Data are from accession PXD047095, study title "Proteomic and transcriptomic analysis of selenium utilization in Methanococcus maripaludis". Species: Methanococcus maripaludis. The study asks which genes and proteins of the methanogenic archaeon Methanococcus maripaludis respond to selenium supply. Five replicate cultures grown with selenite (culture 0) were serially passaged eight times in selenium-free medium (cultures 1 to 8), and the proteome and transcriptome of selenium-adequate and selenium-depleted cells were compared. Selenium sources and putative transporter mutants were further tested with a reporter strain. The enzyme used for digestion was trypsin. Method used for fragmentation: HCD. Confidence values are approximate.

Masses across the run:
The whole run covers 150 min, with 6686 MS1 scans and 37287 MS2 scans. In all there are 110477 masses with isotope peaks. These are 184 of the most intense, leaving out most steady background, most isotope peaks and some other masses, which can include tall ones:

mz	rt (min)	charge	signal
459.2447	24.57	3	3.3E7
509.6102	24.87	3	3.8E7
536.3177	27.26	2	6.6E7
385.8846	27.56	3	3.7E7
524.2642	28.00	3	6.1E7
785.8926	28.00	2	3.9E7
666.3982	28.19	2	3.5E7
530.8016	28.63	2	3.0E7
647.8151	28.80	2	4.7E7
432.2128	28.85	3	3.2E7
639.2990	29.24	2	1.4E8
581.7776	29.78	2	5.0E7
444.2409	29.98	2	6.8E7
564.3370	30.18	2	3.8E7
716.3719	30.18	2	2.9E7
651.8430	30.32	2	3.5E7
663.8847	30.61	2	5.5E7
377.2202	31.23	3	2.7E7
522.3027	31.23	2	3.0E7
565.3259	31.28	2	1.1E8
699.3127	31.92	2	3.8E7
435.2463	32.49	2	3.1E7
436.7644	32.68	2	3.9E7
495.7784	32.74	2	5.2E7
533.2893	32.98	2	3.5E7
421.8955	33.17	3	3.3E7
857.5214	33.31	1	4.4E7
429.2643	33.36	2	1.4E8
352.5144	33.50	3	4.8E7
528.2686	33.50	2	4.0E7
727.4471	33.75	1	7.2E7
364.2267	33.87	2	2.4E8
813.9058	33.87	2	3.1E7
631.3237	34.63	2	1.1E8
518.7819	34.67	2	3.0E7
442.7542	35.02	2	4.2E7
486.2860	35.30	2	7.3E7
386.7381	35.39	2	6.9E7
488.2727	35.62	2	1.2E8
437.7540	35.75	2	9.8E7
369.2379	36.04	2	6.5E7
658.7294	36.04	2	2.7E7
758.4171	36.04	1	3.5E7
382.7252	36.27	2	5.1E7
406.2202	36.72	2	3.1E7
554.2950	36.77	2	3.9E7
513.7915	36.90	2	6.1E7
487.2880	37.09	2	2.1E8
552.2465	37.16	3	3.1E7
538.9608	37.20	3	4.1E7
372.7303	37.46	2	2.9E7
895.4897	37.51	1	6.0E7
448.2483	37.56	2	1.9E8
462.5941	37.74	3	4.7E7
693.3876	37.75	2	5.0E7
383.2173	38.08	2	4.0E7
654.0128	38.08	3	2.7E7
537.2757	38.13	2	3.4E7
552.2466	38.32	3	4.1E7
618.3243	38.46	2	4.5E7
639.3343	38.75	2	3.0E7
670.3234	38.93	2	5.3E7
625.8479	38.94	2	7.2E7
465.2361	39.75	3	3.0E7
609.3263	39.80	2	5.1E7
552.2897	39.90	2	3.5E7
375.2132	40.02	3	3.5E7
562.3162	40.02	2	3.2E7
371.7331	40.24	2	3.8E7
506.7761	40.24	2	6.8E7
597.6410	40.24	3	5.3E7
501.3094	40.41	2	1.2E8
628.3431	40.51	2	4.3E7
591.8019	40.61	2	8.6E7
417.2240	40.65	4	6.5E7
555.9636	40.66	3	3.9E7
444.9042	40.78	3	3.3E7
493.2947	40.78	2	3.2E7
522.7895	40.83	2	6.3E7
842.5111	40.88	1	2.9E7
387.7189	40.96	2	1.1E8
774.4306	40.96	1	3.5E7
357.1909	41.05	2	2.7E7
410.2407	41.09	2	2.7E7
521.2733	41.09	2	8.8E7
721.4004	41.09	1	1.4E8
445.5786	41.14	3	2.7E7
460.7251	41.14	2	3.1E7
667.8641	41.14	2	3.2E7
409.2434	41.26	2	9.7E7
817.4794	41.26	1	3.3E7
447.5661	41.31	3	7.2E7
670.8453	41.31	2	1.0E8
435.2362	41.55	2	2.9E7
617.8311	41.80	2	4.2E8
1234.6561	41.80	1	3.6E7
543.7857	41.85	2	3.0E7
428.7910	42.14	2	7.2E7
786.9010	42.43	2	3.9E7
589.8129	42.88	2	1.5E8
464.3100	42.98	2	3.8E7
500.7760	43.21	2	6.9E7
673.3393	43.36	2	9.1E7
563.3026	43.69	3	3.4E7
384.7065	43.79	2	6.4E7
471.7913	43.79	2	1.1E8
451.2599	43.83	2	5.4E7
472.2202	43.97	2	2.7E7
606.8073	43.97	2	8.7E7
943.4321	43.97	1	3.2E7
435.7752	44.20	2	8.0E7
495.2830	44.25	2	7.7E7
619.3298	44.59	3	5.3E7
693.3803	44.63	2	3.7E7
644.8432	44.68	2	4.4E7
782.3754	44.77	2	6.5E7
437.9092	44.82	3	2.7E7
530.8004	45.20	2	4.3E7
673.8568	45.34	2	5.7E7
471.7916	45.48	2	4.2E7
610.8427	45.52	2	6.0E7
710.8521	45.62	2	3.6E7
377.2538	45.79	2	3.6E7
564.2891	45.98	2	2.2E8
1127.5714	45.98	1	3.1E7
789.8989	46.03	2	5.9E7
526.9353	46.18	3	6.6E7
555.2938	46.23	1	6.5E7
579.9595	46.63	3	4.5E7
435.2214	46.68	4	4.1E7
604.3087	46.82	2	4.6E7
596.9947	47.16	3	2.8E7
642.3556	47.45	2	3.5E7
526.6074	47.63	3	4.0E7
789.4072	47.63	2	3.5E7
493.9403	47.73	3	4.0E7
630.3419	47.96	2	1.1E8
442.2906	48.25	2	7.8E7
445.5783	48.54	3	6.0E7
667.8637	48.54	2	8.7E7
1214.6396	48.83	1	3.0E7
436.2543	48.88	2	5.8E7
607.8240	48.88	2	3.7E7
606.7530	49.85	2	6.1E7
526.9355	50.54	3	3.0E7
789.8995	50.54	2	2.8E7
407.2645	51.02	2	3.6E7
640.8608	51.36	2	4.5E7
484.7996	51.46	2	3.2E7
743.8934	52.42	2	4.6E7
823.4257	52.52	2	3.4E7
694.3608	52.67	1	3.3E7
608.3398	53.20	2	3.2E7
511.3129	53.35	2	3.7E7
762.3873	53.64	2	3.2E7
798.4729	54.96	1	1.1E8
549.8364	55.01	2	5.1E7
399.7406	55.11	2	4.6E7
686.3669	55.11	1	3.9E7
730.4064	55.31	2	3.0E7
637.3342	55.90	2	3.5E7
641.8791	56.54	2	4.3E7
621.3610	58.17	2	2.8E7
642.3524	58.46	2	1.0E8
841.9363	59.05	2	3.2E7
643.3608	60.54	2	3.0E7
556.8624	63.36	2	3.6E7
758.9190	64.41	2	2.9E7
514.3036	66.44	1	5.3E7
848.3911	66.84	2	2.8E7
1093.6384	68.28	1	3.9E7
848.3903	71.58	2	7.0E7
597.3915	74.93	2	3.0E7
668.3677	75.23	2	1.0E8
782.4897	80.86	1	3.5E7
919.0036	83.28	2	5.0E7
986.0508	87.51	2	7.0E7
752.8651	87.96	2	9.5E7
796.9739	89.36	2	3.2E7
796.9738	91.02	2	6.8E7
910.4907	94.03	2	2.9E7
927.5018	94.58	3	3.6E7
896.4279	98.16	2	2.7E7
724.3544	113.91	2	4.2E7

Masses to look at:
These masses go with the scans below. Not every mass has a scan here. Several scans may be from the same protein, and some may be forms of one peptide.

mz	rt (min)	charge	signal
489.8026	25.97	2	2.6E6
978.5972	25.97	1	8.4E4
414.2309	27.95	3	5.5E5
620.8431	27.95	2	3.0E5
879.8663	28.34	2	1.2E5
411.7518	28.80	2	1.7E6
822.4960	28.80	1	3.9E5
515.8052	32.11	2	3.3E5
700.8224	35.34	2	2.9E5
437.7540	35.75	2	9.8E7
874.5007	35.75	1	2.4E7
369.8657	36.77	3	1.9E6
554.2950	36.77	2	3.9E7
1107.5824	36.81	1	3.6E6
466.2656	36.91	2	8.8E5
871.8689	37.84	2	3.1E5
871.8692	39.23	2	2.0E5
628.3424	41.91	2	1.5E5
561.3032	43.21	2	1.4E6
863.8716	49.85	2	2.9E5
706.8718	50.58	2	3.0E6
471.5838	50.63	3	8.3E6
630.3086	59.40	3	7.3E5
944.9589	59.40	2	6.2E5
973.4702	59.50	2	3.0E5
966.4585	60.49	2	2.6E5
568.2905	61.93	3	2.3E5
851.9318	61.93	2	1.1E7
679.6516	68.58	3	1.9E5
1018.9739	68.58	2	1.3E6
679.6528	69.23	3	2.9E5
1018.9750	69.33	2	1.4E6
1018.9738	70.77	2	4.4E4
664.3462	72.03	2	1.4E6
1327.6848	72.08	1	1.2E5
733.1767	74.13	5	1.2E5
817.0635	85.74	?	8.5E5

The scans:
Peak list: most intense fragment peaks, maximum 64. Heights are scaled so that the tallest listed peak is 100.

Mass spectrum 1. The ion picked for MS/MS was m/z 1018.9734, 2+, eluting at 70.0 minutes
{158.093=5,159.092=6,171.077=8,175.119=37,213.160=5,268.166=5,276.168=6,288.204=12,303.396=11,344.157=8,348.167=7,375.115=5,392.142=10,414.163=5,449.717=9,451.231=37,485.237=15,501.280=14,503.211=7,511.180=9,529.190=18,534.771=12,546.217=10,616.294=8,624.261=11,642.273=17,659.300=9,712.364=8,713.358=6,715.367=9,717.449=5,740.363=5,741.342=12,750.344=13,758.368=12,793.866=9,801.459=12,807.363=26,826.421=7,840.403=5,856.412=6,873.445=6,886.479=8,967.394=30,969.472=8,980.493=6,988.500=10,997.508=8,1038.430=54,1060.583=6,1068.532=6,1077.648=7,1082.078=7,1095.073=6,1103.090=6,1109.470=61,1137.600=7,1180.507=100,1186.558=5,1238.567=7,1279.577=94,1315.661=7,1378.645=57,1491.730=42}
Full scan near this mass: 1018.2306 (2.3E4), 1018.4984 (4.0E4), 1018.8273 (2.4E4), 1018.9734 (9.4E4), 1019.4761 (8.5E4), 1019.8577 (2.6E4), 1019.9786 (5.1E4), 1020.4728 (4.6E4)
Annotation: y1 175.119, y3 451.231, y6 750.344, y7 807.363, y8 967.394, y9 1038.430, y10 1109.470, y11 1180.507, y12 1279.577, y13 1378.645, y14 1491.730, b4 375.115, b5 546.217, b6 659.300, b7 758.368, b16 2+ 793.866, y1-NH3 158.093, b5-NH3 529.190, b6-NH3 642.273, b7-H2O 740.363, b7-NH3 741.342, int LV 213.160, int DGK(carb) 344.157
First choice: DSDGK(carb)LVVAAAC(cam)GPSDFER (0.90)
Source protein: Inosine-5'-monophosphate dehydrogenase (guaB, A0A8T3W730)

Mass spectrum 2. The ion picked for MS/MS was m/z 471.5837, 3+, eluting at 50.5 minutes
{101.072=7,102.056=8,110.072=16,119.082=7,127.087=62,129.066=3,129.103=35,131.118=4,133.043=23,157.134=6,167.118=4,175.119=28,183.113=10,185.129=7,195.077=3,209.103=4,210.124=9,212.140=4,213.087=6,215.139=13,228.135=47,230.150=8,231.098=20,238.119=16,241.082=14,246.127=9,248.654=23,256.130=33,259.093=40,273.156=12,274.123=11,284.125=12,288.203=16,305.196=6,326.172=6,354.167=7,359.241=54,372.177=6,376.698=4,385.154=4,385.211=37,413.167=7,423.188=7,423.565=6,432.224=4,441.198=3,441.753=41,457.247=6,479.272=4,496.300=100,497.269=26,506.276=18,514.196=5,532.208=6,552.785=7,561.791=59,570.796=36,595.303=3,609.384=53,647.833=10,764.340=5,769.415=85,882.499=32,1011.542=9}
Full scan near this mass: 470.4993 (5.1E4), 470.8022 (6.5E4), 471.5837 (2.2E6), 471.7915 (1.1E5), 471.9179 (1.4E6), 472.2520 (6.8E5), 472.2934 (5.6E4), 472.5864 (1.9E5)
Annotation: y1 175.119, y2 288.203, y3 359.241, y4 496.300, y4 2+ 248.654, y5 609.384, y5 2+ 305.196, y6 769.415, y6 2+ 385.211, y7 882.499, y7 2+ 441.753, y8 1011.542, y8 2+ 506.276, y9 2+ 570.796, b2 273.156, y4-NH3 479.272, y6-NH3 2+ 376.698, y8-H2O 2+ 497.269, y9-H2O 2+ 561.791, y10-NH3 2+ 647.833, b2-NH3 256.130, int AL-CO 157.134, int AL 185.129, int HA 209.103, int EE-CO 231.098, int EE-H2O 241.082, int IC(cam)-CO 246.127, int EE 259.093, int IC(cam) 274.123, int EEI-H2O 354.167, int EEI 372.177, int EEIC(cam) 532.208, imm. E 102.056, imm. H 110.072, imm. C(cam) 133.043
First choice: TK(carb)EEIC(cam)IHALR (0.90)
Source protein: 4-hydroxy-tetrahydrodipicolinate reductase (dapB, Q6LYR5)

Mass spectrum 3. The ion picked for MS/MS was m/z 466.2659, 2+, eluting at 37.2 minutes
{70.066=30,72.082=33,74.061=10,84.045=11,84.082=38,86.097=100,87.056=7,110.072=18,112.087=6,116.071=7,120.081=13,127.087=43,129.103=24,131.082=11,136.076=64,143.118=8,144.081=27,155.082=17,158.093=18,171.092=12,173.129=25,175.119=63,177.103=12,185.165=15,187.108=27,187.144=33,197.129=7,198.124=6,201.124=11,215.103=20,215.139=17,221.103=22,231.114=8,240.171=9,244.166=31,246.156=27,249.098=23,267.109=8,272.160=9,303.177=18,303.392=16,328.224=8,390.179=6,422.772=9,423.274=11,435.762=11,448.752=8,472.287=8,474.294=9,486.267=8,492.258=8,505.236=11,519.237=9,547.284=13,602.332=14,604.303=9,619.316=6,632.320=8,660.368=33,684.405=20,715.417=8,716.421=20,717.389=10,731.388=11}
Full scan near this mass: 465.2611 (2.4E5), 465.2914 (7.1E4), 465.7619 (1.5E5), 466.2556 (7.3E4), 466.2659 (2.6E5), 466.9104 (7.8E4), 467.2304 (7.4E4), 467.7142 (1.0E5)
Annotation: y1 175.119, y2 246.156, y4 505.236, y5 604.303, y6 717.389, b2 215.139, b3 328.224, y1-NH3 158.093, b2-H2O 197.129, a1 74.061, a2 187.144, imm. V 72.082, imm. L/I 86.097, imm. R-NH3 112.087
First choice: TLLVSD(cam)AR (0.65)
Source protein: Small ribosomal subunit protein uS9 (rps9, Q6LXM5), if the peptide is right

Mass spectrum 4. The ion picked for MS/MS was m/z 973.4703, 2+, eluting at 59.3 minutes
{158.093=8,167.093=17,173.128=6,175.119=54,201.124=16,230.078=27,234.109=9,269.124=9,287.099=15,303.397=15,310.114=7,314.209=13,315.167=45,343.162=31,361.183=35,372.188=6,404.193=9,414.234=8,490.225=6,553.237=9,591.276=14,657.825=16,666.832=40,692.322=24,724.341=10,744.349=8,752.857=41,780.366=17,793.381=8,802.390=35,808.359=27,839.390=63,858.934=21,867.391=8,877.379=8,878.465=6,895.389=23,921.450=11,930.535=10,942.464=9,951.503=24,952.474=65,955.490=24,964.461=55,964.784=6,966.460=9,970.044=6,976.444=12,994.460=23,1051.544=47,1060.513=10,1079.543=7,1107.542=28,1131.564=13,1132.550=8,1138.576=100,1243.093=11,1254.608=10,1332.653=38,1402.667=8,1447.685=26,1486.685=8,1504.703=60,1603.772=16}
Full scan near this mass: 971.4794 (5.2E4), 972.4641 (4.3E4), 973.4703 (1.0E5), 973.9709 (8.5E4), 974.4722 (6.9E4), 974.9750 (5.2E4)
Annotation: y1 175.119, y3 361.183, y4 490.225, y5 591.276, y6 692.322, y7 839.390, y8 952.474, y9 1051.544, y10 1138.576, y11 1332.653, y11 2+ 666.832, y12 1447.685, y12 2+ 724.341, y13 1504.703, y13 2+ 752.857, y14 1603.772, y14 2+ 802.390, y15 2+ 858.934, b3 230.078, b4 343.162, b8 808.359, b9 895.389, b10 994.460, b11 1107.542, b12 1254.608, b15 2+ 793.381, y1-NH3 158.093, y11-H2O 2+ 657.825, y13-H2O 1486.685, y13-NH3 2+ 744.349, b9-H2O 877.379, b10-H2O 976.444, a4 315.167, a8 780.366, a9 867.391, a10 966.460, a11 1079.543, prec-H2O 2+ 964.461, int DH(cam) 310.114
First choice: GGDIVGDH(cam)SVIFTTEGER (0.75)
Source protein: 4-hydroxy-tetrahydrodipicolinate reductase (dapB, Q6LYR5), if the peptide is right

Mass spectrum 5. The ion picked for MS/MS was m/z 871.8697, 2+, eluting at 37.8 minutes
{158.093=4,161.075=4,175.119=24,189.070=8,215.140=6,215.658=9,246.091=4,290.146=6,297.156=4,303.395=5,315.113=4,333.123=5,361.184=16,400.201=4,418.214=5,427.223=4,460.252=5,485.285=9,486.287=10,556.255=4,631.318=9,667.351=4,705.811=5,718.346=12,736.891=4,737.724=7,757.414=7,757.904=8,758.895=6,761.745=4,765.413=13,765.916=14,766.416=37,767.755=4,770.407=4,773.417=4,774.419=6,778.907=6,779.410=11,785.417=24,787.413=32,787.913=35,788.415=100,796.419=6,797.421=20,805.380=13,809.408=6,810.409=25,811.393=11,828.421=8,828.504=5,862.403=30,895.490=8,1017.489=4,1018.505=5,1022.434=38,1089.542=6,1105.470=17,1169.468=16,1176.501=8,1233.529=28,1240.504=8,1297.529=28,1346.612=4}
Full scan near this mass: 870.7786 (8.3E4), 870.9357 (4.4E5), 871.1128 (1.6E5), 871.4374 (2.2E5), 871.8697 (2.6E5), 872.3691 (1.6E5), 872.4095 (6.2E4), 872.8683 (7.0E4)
Annotation: y1 175.119, y2 290.146, y3 361.184, y4 460.252, y6 631.318, y7 718.346, y8 805.380, y9 862.403, y10 1022.434, y11 1169.468, y12 1240.504, y13 1297.529, y14 2+ 705.811, b2 189.070, b3 246.091, b4 333.123, y1-NH3 158.093, y11-CH4SO 1105.470, y12-CH4SO 1176.501, y13-CH4SO 1233.529, y14-CH4SO 1346.612, b4-H2O 315.113, b7-H2O 556.255, a2 161.075
First choice: GMGSLGAM(ox)C(cam)GSSGNVADR (0.99)
Source protein: Inosine-5'-monophosphate dehydrogenase (guaB, A0A8T3W730)

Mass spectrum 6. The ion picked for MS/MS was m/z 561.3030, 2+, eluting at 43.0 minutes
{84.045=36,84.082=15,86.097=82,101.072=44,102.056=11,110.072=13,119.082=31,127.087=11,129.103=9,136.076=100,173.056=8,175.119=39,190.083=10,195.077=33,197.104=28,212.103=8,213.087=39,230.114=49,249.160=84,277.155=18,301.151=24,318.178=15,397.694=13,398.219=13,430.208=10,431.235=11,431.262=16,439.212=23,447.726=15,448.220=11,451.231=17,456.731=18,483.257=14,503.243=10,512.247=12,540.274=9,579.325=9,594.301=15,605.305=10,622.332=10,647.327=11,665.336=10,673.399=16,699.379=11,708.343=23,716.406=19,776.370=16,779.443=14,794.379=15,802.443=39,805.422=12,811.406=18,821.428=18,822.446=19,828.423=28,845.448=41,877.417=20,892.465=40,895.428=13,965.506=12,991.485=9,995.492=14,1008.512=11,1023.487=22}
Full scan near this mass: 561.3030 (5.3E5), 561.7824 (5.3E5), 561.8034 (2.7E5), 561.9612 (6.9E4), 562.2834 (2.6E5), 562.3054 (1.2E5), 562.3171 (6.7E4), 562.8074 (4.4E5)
Annotation: y1 175.119, y5 716.406, y6 845.448, y7 1008.512, b2 277.155, y5-NH3 699.379, y6-NH3 828.423, y7-NH3 991.485, a2 249.160, imm. E-H2O 84.045, imm. L/I 86.097, imm. E 102.056, imm. Y 136.076
First choice: LYENK(cam)IER (0.40); alternatively LYENKIE(cam)R (0.35)
Source protein: Inosine-5'-monophosphate dehydrogenase (guaB, A0A8T3W730), if the peptide is right

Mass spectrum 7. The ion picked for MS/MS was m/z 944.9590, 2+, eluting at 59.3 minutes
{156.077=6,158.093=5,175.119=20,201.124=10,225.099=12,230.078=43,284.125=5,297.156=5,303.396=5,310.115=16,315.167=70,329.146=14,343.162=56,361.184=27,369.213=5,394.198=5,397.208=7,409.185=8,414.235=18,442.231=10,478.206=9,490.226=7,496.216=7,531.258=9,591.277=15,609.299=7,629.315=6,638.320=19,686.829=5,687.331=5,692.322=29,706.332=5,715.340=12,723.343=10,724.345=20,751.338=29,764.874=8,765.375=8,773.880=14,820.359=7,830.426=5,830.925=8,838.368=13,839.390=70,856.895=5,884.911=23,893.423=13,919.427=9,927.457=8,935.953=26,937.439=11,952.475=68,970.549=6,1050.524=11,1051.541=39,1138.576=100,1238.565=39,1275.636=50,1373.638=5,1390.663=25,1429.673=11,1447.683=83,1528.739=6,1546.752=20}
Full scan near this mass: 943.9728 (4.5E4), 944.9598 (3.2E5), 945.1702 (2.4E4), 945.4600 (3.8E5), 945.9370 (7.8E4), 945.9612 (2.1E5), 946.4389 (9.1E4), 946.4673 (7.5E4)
Annotation: y1 175.119, y3 361.184, y4 490.226, y5 591.277, y6 692.322, y7 839.390, y8 952.475, y9 1051.541, y10 1138.576, y11 1275.636, y11 2+ 638.320, y12 1390.663, y13 1447.683, y13 2+ 724.345, y14 1546.752, y14 2+ 773.880, y15 2+ 830.426, b3 230.078, b4 343.162, b5 442.231, b8 751.338, b9 838.368, b10 937.439, b11 1050.524, b15 1528.739, b15 2+ 764.874, y1-NH3 158.093, y11-H2O 2+ 629.315, y12-NH3 1373.638, y12-H2O 2+ 686.829, y13-H2O 1429.673, y13-H2O 2+ 715.340, b9-H2O 820.359, b10-H2O 919.427, a4 315.167, a5 414.235, a8 723.343, prec-H2O 2+ 935.953, int HS 225.099, int GDH 310.115, int VGDH 409.185, y12-H2O 2+ isotope 687.331, b15 2+ isotope 765.375, y15 2+ isotope 830.925
First choice: GGDIVGDHSVIFTTEGER (0.99)
Source protein: 4-hydroxy-tetrahydrodipicolinate reductase (dapB, Q6LYR5)

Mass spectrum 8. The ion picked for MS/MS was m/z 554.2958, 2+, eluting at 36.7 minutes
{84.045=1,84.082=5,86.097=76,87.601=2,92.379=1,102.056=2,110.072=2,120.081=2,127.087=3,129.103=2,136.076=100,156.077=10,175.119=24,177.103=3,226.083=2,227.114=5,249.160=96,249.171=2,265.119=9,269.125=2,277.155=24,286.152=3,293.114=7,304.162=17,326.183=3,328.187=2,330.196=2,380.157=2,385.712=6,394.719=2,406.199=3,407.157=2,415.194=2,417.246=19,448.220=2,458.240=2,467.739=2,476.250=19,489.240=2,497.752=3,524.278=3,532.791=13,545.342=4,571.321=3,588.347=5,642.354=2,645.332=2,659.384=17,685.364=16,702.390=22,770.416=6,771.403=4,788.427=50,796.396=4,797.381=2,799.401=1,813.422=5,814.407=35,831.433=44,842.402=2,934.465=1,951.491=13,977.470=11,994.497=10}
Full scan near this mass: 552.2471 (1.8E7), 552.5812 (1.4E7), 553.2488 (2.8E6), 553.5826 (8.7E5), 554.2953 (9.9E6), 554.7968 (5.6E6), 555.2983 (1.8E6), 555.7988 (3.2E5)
Annotation: y1 175.119, y2 304.162, y3 417.246, y4 588.347, y5 702.390, y6 831.433, y7 994.497, y7 2+ 497.752, b2 277.155, b3 406.199, y2-H2O 286.152, y4-NH3 571.321, y5-NH3 685.364, y6-H2O 813.422, y6-NH3 814.407, y7-NH3 977.470, y7-NH3 2+ 489.240, a2 249.160, int YE-CO 265.119, int YE 293.114, int YEN 407.157, int ENK(carb) 415.194, imm. E-H2O 84.045, imm. L/I 86.097, imm. E 102.056, imm. Y 136.076
First choice: LYENK(carb)IER (0.90)
Source protein: Inosine-5'-monophosphate dehydrogenase (guaB, A0A8T3W730)

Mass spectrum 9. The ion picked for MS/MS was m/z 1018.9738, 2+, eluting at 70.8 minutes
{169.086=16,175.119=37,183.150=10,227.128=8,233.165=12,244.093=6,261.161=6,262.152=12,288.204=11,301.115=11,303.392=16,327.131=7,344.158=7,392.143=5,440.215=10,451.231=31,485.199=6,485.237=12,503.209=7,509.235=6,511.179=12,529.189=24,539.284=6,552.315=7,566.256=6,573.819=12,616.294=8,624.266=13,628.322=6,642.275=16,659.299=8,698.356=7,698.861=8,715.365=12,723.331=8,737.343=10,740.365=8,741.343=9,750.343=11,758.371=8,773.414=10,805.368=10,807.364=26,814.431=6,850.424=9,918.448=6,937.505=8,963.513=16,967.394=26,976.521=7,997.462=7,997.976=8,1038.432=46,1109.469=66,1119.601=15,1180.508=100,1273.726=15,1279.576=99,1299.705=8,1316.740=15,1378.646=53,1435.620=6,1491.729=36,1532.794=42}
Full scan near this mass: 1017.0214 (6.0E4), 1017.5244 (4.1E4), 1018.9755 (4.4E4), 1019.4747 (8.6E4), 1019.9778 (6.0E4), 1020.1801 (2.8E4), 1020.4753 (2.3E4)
The same precursor as scan 1. The peaks in common include that scan's y7, y8, y9, y10, y11, y12, y13 and y14.
Annotation: y1 175.119, y3 451.231, y4 566.256, y6 750.343, y7 807.364, y8 967.394, y9 1038.432, y10 1109.469, y11 1180.508, y12 1279.576, y13 1378.646, y14 1491.729, b6 659.299, b7 758.371, b5-NH3 529.189, b6-NH3 642.275, b7-H2O 740.365, b7-NH3 741.343, int DGK(carb) 344.158, int DFE 392.143
First choice: DSDGK(carb)LVVAAAC(cam)GPSDFER (0.90)
Source protein: Inosine-5'-monophosphate dehydrogenase (guaB, A0A8T3W730)

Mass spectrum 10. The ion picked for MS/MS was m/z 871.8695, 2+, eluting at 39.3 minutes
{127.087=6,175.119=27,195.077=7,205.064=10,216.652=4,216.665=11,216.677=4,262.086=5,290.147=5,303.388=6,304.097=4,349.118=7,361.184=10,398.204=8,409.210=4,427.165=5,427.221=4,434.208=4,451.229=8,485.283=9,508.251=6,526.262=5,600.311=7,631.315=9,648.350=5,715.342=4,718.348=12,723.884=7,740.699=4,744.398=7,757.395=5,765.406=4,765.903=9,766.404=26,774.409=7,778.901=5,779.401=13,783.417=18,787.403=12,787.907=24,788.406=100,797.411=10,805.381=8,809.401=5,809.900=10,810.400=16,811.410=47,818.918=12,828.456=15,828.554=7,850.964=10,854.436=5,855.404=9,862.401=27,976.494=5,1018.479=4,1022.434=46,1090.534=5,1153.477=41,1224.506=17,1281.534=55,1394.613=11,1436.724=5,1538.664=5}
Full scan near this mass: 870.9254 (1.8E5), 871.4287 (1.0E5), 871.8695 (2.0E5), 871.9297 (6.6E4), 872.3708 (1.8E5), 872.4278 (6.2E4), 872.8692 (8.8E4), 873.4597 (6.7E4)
Same precursor as scan 5. A modification may sit on another residue here, which would move the fragments between the two sites. The peaks in common include that scan's y1, y2, y3, y6, y7, y8, y9 and y10.
Annotation: y1 175.119, y2 290.147, y3 361.184, y6 631.315, y7 718.348, y8 805.381, y9 862.401, y10 1022.434, y11 1153.477, y12 1224.506, y13 1281.534, y14 1394.613, y16 1538.664, b2 205.064, b3 262.086, b4 349.118, b5-CH4SO 398.204, b7-CH4SO 526.262
First choice: GM(ox)GSLGAMC(cam)GSSGNVADR (0.99)
Source protein: Inosine-5'-monophosphate dehydrogenase (guaB, A0A8T3W730)

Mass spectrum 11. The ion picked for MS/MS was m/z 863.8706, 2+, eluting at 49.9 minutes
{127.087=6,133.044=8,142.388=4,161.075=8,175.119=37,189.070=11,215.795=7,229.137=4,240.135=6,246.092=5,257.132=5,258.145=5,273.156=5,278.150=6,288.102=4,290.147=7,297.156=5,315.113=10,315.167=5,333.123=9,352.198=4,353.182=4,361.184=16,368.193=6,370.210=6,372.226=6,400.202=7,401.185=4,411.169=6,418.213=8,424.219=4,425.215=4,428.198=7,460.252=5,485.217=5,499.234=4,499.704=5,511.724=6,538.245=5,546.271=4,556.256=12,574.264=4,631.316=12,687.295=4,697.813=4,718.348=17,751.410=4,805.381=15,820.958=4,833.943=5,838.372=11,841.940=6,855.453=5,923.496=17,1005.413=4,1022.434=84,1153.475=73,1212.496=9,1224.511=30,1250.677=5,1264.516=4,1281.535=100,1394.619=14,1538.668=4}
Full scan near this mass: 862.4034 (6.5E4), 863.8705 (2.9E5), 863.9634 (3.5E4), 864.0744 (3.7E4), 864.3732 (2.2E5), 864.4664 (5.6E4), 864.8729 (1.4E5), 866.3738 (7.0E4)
Against scan 10, this peptide measures about 16.00 Da lighter. Shared peaks include that scan's y7, y8, y10, y11, y12, y13, y14 and y16. Shifted by that mass: scan 10's b2 to 189.070, b3 to 246.092, b4 to 333.123.
Annotation: y1 175.119, y2 290.147, y3 361.184, y4 460.252, y6 631.316, y7 718.348, y8 805.381, y10 1022.434, y10 2+ 511.724, y11 1153.475, y12 1224.511, y13 1281.535, y14 1394.619, y14 2+ 697.813, y16 1538.668, b2 189.070, b3 246.092, b4 333.123, b7 574.264, y10-NH3 1005.413, y13-NH3 1264.516, b4-H2O 315.113, b5-H2O 428.198, b6-H2O 485.217, b7-H2O 556.256, b8-H2O 687.295, a2 161.075, a7 546.271, int GSL-H2O 240.135, int GSL 258.145, int GSLG 315.167, imm. C(cam) 133.044
First choice: GMGSLGAMC(cam)GSSGNVADR (0.99)
Source protein: Inosine-5'-monophosphate dehydrogenase (guaB, A0A8T3W730)

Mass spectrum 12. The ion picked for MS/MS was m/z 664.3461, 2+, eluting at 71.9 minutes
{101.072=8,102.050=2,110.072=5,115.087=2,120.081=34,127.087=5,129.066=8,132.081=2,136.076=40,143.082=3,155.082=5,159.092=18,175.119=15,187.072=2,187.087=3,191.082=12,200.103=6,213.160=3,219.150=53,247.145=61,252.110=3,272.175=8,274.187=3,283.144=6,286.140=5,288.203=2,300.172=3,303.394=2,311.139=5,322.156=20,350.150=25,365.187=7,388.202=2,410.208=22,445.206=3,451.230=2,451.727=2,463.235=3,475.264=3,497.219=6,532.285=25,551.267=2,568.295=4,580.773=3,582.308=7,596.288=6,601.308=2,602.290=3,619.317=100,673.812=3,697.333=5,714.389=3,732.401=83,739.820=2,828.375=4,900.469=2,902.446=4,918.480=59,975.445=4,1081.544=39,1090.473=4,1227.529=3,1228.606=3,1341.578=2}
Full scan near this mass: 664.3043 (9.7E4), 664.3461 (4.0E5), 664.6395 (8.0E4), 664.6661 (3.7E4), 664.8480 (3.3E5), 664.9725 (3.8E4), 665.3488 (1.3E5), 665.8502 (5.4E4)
Annotation: y1 175.119, y2 274.187, y4 475.264, y5 532.285, y6 619.317, y7 732.401, y8 918.480, y9 1081.544, y10 1228.606, b2 247.145, b3 410.208, b4 596.288, y6-H2O 601.308, y6-NH3 602.290, y7-H2O 714.389, y8-H2O 900.469, y8-NH3 2+ 451.230, a2 219.150, a4 568.295, int WI-CO 272.175, int FY-CO 283.144, int WI 300.172, int FY 311.139, int YW-CO 322.156, int YW 350.150, int YWI 463.235, int FYW 497.219, imm. F 120.081, imm. Y 136.076, imm. W 159.092
First choice: VFYWISGSNVR (0.99)
Source protein: Ferredoxin (fer, A0A2L1CC11)
Another precursor seems to contribute: GAAAELHNHDFMDMIYR [z=3] - b2 129.066, b3 200.103, y4 582.308, y5 697.333, y6 828.375, y7 975.445, y8 1090.473, y9 1227.529, y10 1341.578

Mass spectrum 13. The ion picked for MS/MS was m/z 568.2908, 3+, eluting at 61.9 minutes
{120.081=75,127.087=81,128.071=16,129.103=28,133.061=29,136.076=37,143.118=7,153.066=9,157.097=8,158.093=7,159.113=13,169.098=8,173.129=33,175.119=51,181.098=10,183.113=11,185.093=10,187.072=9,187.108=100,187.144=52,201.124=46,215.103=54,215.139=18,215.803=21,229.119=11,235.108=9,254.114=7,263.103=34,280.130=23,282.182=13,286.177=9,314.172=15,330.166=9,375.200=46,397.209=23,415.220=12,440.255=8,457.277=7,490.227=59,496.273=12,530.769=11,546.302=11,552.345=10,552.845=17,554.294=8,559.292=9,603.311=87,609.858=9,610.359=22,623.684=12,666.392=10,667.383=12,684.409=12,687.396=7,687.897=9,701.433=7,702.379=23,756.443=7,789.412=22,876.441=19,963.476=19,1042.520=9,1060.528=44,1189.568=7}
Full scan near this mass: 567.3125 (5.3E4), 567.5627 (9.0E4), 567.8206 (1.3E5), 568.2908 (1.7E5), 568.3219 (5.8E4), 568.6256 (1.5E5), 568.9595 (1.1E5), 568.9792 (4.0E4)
Annotation: y1 175.119, y3 375.200, y4 490.227, y5 603.311, y6 702.379, y7 789.412, y8 876.441, y9 963.476, y10 1060.528, y10 2+ 530.769, y11 1189.568, b2 215.103, b3 314.172, b4 415.220, y1-NH3 158.093, y10-H2O 1042.520, b4-H2O 397.209, b5-H2O 496.273, a2 187.108, a3 286.177, int PS-CO 157.097, int VT-CO 173.129, int VT-H2O 183.113, int PS 185.093, int DA 187.072, int VT 201.124, int VE 229.119, int TVE 330.166
First choice: DVVTVEPSSSVLDAER (0.99)
Source protein: Inosine-5'-monophosphate dehydrogenase (guaB, A0A8T3W730)

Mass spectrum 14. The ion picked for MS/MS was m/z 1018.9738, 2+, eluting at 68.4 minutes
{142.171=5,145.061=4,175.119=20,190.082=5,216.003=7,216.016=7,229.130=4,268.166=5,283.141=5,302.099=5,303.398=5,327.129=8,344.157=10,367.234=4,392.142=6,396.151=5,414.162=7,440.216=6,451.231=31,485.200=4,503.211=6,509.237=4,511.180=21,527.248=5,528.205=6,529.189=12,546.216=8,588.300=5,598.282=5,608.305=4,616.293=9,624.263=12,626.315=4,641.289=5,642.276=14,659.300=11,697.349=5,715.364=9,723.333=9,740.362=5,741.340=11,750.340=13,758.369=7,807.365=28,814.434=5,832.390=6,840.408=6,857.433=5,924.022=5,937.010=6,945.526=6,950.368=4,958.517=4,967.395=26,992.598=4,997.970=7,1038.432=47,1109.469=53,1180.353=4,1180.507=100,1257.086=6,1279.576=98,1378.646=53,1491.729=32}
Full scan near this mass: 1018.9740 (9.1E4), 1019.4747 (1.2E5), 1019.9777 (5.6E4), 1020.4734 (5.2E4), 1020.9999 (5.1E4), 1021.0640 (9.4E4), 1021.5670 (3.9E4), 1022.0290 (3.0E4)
The same precursor as scan 9, but 2 min earlier. Recurring here: that scan's y7, y8, y9, y10, y11, y12, y13 and y14.
Annotation: y1 175.119, y3 451.231, y6 750.340, y7 807.365, y8 967.395, y9 1038.432, y10 1109.469, y11 1180.507, y12 1279.576, y13 1378.646, y14 1491.729, b5 546.216, b6 659.300, b7 758.369, b8 857.433, y8-NH3 950.368, b5-H2O 528.205, b5-NH3 529.189, b6-H2O 641.289, b6-NH3 642.276, b7-H2O 740.362, b7-NH3 741.340, b8-NH3 840.408, int GK(carb) 229.130, int DGK(carb) 344.157
First choice: DSDGK(carb)LVVAAAC(cam)GPSDFER (0.90)
Source protein: Inosine-5'-monophosphate dehydrogenase (guaB, A0A8T3W730)

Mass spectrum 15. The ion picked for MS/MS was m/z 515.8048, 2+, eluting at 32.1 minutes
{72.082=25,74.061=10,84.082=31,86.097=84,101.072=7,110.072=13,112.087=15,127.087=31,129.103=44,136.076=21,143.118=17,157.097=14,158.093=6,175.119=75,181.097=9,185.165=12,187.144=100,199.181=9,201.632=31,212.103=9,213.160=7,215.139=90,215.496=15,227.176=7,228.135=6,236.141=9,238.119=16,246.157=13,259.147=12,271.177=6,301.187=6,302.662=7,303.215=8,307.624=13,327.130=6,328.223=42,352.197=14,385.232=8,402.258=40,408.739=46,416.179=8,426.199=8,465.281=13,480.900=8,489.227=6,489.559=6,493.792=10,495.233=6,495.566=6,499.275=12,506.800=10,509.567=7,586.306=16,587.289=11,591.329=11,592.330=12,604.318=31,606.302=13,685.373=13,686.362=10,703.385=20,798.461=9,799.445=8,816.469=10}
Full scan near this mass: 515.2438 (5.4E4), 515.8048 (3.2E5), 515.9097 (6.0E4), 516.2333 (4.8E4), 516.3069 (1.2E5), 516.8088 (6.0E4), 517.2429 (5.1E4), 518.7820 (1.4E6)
Annotation: y1 175.119, y3 402.258, y4 2+ 259.147, y5 604.318, y5 2+ 302.662, y6 703.385, y6 2+ 352.197, y7 816.469, y7 2+ 408.739, y8 2+ 465.281, b2 215.139, b3 328.223, y1-NH3 158.093, y3-NH3 385.232, y4-H2O 499.275, y5-H2O 586.306, y5-NH3 587.289, y6-H2O 685.373, y6-NH3 686.362, y7-H2O 798.461, y7-NH3 799.445, a1 74.061, a2 187.144, prec-H2O 2+ 506.800, int LV-CO 185.165, int LL-CO 199.181, int LV 213.160, int LL 227.176, imm. V 72.082, imm. L/I 86.097, imm. R-NH3 112.087
First choice: TLLVSDARR (0.99)
Source protein: Small ribosomal subunit protein uS9 (rps9, Q6LXM5)

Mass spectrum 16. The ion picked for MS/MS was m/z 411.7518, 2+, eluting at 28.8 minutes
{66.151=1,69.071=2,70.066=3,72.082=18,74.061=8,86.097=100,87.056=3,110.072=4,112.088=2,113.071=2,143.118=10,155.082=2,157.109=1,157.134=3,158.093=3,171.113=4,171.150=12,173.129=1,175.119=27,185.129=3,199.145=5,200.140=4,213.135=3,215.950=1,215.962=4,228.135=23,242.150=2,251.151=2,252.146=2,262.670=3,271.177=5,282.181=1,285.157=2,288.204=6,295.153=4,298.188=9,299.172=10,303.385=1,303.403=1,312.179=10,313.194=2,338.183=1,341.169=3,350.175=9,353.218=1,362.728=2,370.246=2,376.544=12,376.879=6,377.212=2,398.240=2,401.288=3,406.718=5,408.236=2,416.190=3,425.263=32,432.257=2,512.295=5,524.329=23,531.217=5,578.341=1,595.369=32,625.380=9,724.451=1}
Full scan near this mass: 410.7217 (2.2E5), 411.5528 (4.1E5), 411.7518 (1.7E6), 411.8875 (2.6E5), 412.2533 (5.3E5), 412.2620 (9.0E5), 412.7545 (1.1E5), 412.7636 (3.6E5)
Annotation: y1 175.119, y2 312.179, y3 425.263, y4 524.329, y4 2+ 262.670, y5 595.369, y5 2+ 298.188, b3 228.135, b4 299.172, b5 398.240, y1-H2O 157.109, y1-NH3 158.093, y2-NH3 295.153, y3-NH3 408.236, y5-NH3 578.341, a2 87.056, a3 200.140, a4 271.177, a5 370.246, int GI-CO 143.118, int IA-CO 157.134, int GI 171.113, int IA 185.129, int GIA 242.150, int IH 251.151, imm. V 72.082, imm. L/I 86.097, imm. H 110.072, imm. R-NH3 112.088
First choice: GGIAVIHR (0.99)
Source protein: Inosine-5'-monophosphate dehydrogenase (guaB, A0A8T3W730)

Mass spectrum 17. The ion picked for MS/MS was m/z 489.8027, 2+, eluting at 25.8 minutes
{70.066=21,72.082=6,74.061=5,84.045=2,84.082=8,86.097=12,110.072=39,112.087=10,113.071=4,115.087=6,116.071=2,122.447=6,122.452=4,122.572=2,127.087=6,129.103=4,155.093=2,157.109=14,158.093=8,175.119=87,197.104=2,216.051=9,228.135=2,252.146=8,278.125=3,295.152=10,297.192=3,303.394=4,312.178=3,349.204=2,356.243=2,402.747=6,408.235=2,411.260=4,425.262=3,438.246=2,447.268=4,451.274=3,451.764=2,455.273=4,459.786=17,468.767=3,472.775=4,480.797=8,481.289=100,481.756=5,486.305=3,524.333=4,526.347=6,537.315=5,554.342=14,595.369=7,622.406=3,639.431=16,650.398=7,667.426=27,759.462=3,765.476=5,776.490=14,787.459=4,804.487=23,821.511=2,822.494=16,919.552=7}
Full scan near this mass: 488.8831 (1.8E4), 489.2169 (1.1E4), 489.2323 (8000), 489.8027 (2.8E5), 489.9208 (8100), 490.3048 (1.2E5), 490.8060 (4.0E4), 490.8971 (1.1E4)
Compared with scan 16, this peptide measures about 156.10 Da heavier. The peaks in common include scan 16's y1, y2, y3, y4 and y5. Shifted by that mass: that scan's b4 to 455.273 (b5 here), b5 to 554.342 (b6 here).
Annotation: y1 175.119, y2 312.178, y3 425.262, y4 524.333, y5 595.369, y7 765.476, y8 822.494, b5 455.273, b6 554.342, b7 667.426, b8 804.487, b8 2+ 402.747, y1-H2O 157.109, y1-NH3 158.093, y2-NH3 295.152, y3-NH3 408.235, b2-NH3 197.104, b5-NH3 438.246, b6-NH3 537.315, b7-NH3 650.398, b8-NH3 787.459, a6 526.347, a7 639.431, a8 776.490, prec-H2O 2+ 480.797, prec-NH3 2+ 481.289, int GGI 228.135, imm. V 72.082, imm. L/I 86.097, imm. H 110.072, imm. R-NH3 112.087
First choice: RGGIAVIHR (0.99)
Source protein: Inosine-5'-monophosphate dehydrogenase (guaB, A0A8T3W730)

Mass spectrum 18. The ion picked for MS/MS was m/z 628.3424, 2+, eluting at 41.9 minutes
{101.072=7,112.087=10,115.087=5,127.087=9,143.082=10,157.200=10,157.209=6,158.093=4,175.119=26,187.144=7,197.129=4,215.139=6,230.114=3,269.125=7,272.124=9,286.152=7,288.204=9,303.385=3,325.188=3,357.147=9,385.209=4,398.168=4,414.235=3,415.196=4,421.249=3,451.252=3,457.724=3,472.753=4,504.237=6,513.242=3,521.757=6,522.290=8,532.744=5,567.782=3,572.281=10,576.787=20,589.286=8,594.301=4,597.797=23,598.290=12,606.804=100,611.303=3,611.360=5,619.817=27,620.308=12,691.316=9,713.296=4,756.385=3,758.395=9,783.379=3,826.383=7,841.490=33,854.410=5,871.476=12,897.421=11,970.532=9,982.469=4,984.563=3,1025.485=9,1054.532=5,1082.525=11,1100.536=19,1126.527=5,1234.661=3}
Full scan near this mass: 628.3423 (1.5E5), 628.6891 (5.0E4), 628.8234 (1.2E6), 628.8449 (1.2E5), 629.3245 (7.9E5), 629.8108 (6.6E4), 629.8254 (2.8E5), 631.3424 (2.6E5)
Annotation: y1 175.119, y6 758.395, y7 871.476, y8 984.563, b2 143.082, b3 272.124, b4 385.209, y1-NH3 158.093, a2 115.087, imm. Q 101.072, imm. R-NH3 112.087
First choice: AAEIIQNNLNR (0.98)
Source protein: 4-hydroxy-tetrahydrodipicolinate reductase (dapB, Q6LYR5)

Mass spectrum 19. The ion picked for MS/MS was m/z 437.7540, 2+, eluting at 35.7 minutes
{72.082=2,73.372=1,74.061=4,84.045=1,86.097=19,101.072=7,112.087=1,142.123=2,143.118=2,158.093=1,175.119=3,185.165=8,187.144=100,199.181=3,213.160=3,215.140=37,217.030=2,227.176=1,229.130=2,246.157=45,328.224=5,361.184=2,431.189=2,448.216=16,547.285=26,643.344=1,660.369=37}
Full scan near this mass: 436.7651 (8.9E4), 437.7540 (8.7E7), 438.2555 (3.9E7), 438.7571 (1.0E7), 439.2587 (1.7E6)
Against scan 15, this peptide measures about 156.10 Da lighter. The peaks in common include scan 15's b2, b3 and y1. Shifted by that mass: scan 15's y3 to 246.157 (y2 here), y5 to 448.216 (y4 here), y6 to 547.285 (y5 here), y7 to 660.369 (y6 here).
Annotation: y1 175.119, y2 246.157, y3 361.184, y4 448.216, y5 547.285, y6 660.369, b2 215.140, b3 328.224, y1-NH3 158.093, y2-NH3 229.130, y4-NH3 431.189, y6-NH3 643.344, a1 74.061, a2 187.144, int LV-CO 185.165, int LL-CO 199.181, int LV 213.160, int LL 227.176, imm. V 72.082, imm. L/I 86.097, imm. R-NH3 112.087
First choice: TLLVSDAR (0.99)
Source protein: Small ribosomal subunit protein uS9 (rps9, Q6LXM5)

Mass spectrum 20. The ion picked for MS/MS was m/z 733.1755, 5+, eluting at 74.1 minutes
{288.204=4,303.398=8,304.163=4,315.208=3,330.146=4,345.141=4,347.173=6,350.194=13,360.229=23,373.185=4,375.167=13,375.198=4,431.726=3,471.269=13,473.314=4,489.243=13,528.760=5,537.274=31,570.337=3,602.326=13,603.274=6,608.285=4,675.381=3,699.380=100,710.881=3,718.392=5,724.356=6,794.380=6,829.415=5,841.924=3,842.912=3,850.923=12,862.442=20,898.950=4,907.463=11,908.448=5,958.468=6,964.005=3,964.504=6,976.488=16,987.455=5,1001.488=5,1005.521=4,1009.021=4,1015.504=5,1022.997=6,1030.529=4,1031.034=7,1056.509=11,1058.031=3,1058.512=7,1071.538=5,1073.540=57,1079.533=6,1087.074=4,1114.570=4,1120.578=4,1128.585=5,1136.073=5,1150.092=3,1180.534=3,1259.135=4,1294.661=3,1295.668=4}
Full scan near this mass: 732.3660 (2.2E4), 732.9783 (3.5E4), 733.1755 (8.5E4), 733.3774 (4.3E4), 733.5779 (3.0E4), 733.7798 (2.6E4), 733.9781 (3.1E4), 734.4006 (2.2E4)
Annotation: y2 304.163, y3 375.198, y4 489.243, y5 602.326, y6 699.380, y6 2+ 350.194, y7 862.442, y7 2+ 431.726, y8 976.488, y9 1073.540, y9 2+ 537.274, y25 3+ 958.468, b3 360.229, b4 473.314, b18 2+ 1031.034, y9-NH3 1056.509, y9-NH3 2+ 528.760, int TNE 345.141, int PNY 375.167, int PHDVLI 675.381
First choice: FVIITQSGQKE(co2)SHPHDVLITNEAPNYPINAER (0.20); alternatively FVIITQSGQKESHPHDVLITNE(co2)APNYPINAER (0.15)
Source protein: Inosine-5'-monophosphate dehydrogenase (guaB, A0A8T3W730), if the peptide is right

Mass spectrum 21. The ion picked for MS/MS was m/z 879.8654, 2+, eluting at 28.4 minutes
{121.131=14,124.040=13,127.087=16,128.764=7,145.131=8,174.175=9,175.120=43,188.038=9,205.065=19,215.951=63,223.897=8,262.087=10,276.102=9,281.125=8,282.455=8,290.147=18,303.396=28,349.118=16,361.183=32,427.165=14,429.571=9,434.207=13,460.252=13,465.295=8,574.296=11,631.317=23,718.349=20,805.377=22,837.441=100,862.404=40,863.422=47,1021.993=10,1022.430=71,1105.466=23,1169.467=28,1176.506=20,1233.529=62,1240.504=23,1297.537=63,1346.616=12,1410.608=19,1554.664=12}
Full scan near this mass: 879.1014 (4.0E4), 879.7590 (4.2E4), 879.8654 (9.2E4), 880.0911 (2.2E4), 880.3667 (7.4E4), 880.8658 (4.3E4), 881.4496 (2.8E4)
Compared with scan 5, the neutral mass is about 15.99 Da heavier. Shared peaks include that scan's y6, y7, y8, y9, y10, y11, y12 and y13. Shifted by that mass: scan 5's b2 to 205.065, b3 to 262.087, b4 to 349.118.
Annotation: y1 175.120, y2 290.147, y3 361.183, y4 460.252, y5 574.296, y6 631.317, y7 718.349, y8 805.377, y9 862.404, y10 1022.430, y11 1169.467, y12 1240.504, y13 1297.537, y14 1410.608, y16 1554.664, b2 205.065, b3 262.087, b4 349.118, y11-CH4SO 1105.466, y12-CH4SO 1176.506, y13-CH4SO 1233.529, y14-CH4SO 1346.616, int GAM(ox) 276.102
First choice: GM(ox)GSLGAM(ox)C(cam)GSSGNVADR (0.99)
Source protein: Inosine-5'-monophosphate dehydrogenase (guaB, A0A8T3W730)

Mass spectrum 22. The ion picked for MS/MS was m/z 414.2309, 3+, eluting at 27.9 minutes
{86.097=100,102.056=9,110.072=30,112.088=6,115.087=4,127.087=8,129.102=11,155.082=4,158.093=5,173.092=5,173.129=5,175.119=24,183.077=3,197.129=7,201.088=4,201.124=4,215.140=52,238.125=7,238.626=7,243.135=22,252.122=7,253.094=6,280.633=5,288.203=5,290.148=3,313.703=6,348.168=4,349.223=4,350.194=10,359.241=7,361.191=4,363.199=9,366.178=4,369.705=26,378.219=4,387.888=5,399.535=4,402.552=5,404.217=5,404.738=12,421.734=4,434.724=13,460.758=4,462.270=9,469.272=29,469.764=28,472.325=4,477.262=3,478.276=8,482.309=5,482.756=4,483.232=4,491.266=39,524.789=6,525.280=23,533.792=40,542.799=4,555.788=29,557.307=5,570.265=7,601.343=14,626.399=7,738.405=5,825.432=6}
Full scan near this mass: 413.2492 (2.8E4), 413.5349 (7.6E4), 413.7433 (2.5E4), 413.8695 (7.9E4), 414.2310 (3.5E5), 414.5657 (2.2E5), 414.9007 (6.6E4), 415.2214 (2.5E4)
Annotation: y1 175.119, y3 363.199, y4 462.270, y6 2+ 378.219, y7 2+ 421.734, y8 2+ 478.276, y9 2+ 542.799, b9 2+ 533.792, y1-NH3 158.093, y5-NH3 601.343, y6-NH3 738.405, y6-NH3 2+ 369.705, y7-NH3 825.432, y8-H2O 2+ 469.272, y8-NH3 2+ 469.764, b9-NH3 2+ 525.280, a1 129.102, int LS-CO 173.129, int LS 201.124, int EL-CO 215.140, int EL 243.135, imm. L/I 86.097, imm. E 102.056, imm. H 110.072, imm. R-NH3 112.088
First choice: (carb)-LELSHRVTSR (0.90)
Source protein: 4-hydroxy-tetrahydrodipicolinate reductase (dapB, Q6LYR5)

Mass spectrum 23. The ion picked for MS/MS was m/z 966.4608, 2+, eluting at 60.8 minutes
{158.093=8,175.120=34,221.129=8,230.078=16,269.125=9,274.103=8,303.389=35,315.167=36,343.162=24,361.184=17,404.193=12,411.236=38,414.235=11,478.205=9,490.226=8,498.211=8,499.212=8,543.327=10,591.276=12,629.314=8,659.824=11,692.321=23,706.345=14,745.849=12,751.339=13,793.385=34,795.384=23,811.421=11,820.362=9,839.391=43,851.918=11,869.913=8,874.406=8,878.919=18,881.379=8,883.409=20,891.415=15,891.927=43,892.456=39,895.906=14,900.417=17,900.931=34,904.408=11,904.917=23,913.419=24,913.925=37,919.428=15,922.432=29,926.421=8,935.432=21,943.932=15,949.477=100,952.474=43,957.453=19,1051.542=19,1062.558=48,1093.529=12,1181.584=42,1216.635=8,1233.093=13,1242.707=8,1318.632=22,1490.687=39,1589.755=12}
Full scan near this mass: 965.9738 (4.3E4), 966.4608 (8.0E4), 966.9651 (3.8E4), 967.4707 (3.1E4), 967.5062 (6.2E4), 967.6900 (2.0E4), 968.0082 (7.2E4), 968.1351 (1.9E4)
Annotation: none
First choice: not identified

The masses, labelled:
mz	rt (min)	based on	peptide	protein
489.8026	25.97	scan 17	RGGIAVIHR	guaB
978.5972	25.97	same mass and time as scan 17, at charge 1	RGGIAVIHR	guaB
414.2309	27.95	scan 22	(carb)-LELSHRVTSR	dapB
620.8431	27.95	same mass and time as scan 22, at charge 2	(carb)-LELSHRVTSR	dapB
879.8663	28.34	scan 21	GM(ox)GSLGAM(ox)C(cam)GSSGNVADR	guaB
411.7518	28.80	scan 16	GGIAVIHR	guaB
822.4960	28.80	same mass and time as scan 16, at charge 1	GGIAVIHR	guaB
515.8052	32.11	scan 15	TLLVSDARR	rps9
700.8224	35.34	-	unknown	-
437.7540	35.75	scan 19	TLLVSDAR	rps9
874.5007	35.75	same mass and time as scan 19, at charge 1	TLLVSDAR	rps9
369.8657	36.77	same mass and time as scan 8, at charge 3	LYENK(carb)IER	guaB
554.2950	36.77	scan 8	LYENK(carb)IER	guaB
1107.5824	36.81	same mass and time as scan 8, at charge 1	LYENK(carb)IER	guaB
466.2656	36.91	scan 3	TLLVSD(cam)AR (uncertain)	rps9, if the peptide is right
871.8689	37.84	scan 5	GMGSLGAM(ox)C(cam)GSSGNVADR	guaB
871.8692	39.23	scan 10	GM(ox)GSLGAMC(cam)GSSGNVADR	guaB
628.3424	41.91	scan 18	AAEIIQNNLNR	dapB
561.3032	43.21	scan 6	LYENK(cam)IER (only a guess)	guaB, if the peptide is right
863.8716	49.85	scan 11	GMGSLGAMC(cam)GSSGNVADR	guaB
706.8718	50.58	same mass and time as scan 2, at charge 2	TK(carb)EEIC(cam)IHALR	dapB
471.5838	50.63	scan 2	TK(carb)EEIC(cam)IHALR	dapB
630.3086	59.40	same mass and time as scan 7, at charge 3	GGDIVGDHSVIFTTEGER	dapB
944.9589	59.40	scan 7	GGDIVGDHSVIFTTEGER	dapB
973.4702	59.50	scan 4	GGDIVGDH(cam)SVIFTTEGER (uncertain)	dapB, if the peptide is right
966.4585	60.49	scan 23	unknown	-
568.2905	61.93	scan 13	DVVTVEPSSSVLDAER	guaB
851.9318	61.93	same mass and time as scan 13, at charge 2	DVVTVEPSSSVLDAER	guaB
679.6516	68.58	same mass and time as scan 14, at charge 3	DSDGK(carb)LVVAAAC(cam)GPSDFER	guaB
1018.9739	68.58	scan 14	DSDGK(carb)LVVAAAC(cam)GPSDFER	guaB
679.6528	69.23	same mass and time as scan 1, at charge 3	DSDGK(carb)LVVAAAC(cam)GPSDFER	guaB
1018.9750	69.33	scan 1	DSDGK(carb)LVVAAAC(cam)GPSDFER	guaB
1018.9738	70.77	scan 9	DSDGK(carb)LVVAAAC(cam)GPSDFER	guaB
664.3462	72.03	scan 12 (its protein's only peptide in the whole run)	VFYWISGSNVR	fer (rests on one peptide)
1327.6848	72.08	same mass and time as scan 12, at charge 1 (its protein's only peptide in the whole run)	VFYWISGSNVR	fer (rests on one peptide)
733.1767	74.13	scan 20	FVIITQSGQKE(co2)SHPHDVLITNEAPNYPINAER (only a guess)	guaB, if the peptide is right
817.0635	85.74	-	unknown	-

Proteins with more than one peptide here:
- Scans 1, 5, 8, 9, 10, 11, 13, 14, 16, 17 and 21: 6 peptides of Inosine-5'-monophosphate dehydrogenase (guaB, A0A8T3W730). These scans cover residues 71-79, 103-118, 180-187, 219-237 and 393-410 of its 500 residues. Scans 6 and 20 may belong here too.
- Scans 2, 7, 18 and 22: 4 peptides of 4-hydroxy-tetrahydrodipicolinate reductase (dapB, Q6LYR5). These scans cover residues 175-185 and 201-239 of its 270 residues. Scan 4 may belong here too.
- Scans 15 and 19: 2 peptides of Small ribosomal subunit protein uS9 (rps9, Q6LXM5). These scans cover residues 104-112 of its 134 residues. Scan 3 may belong here too.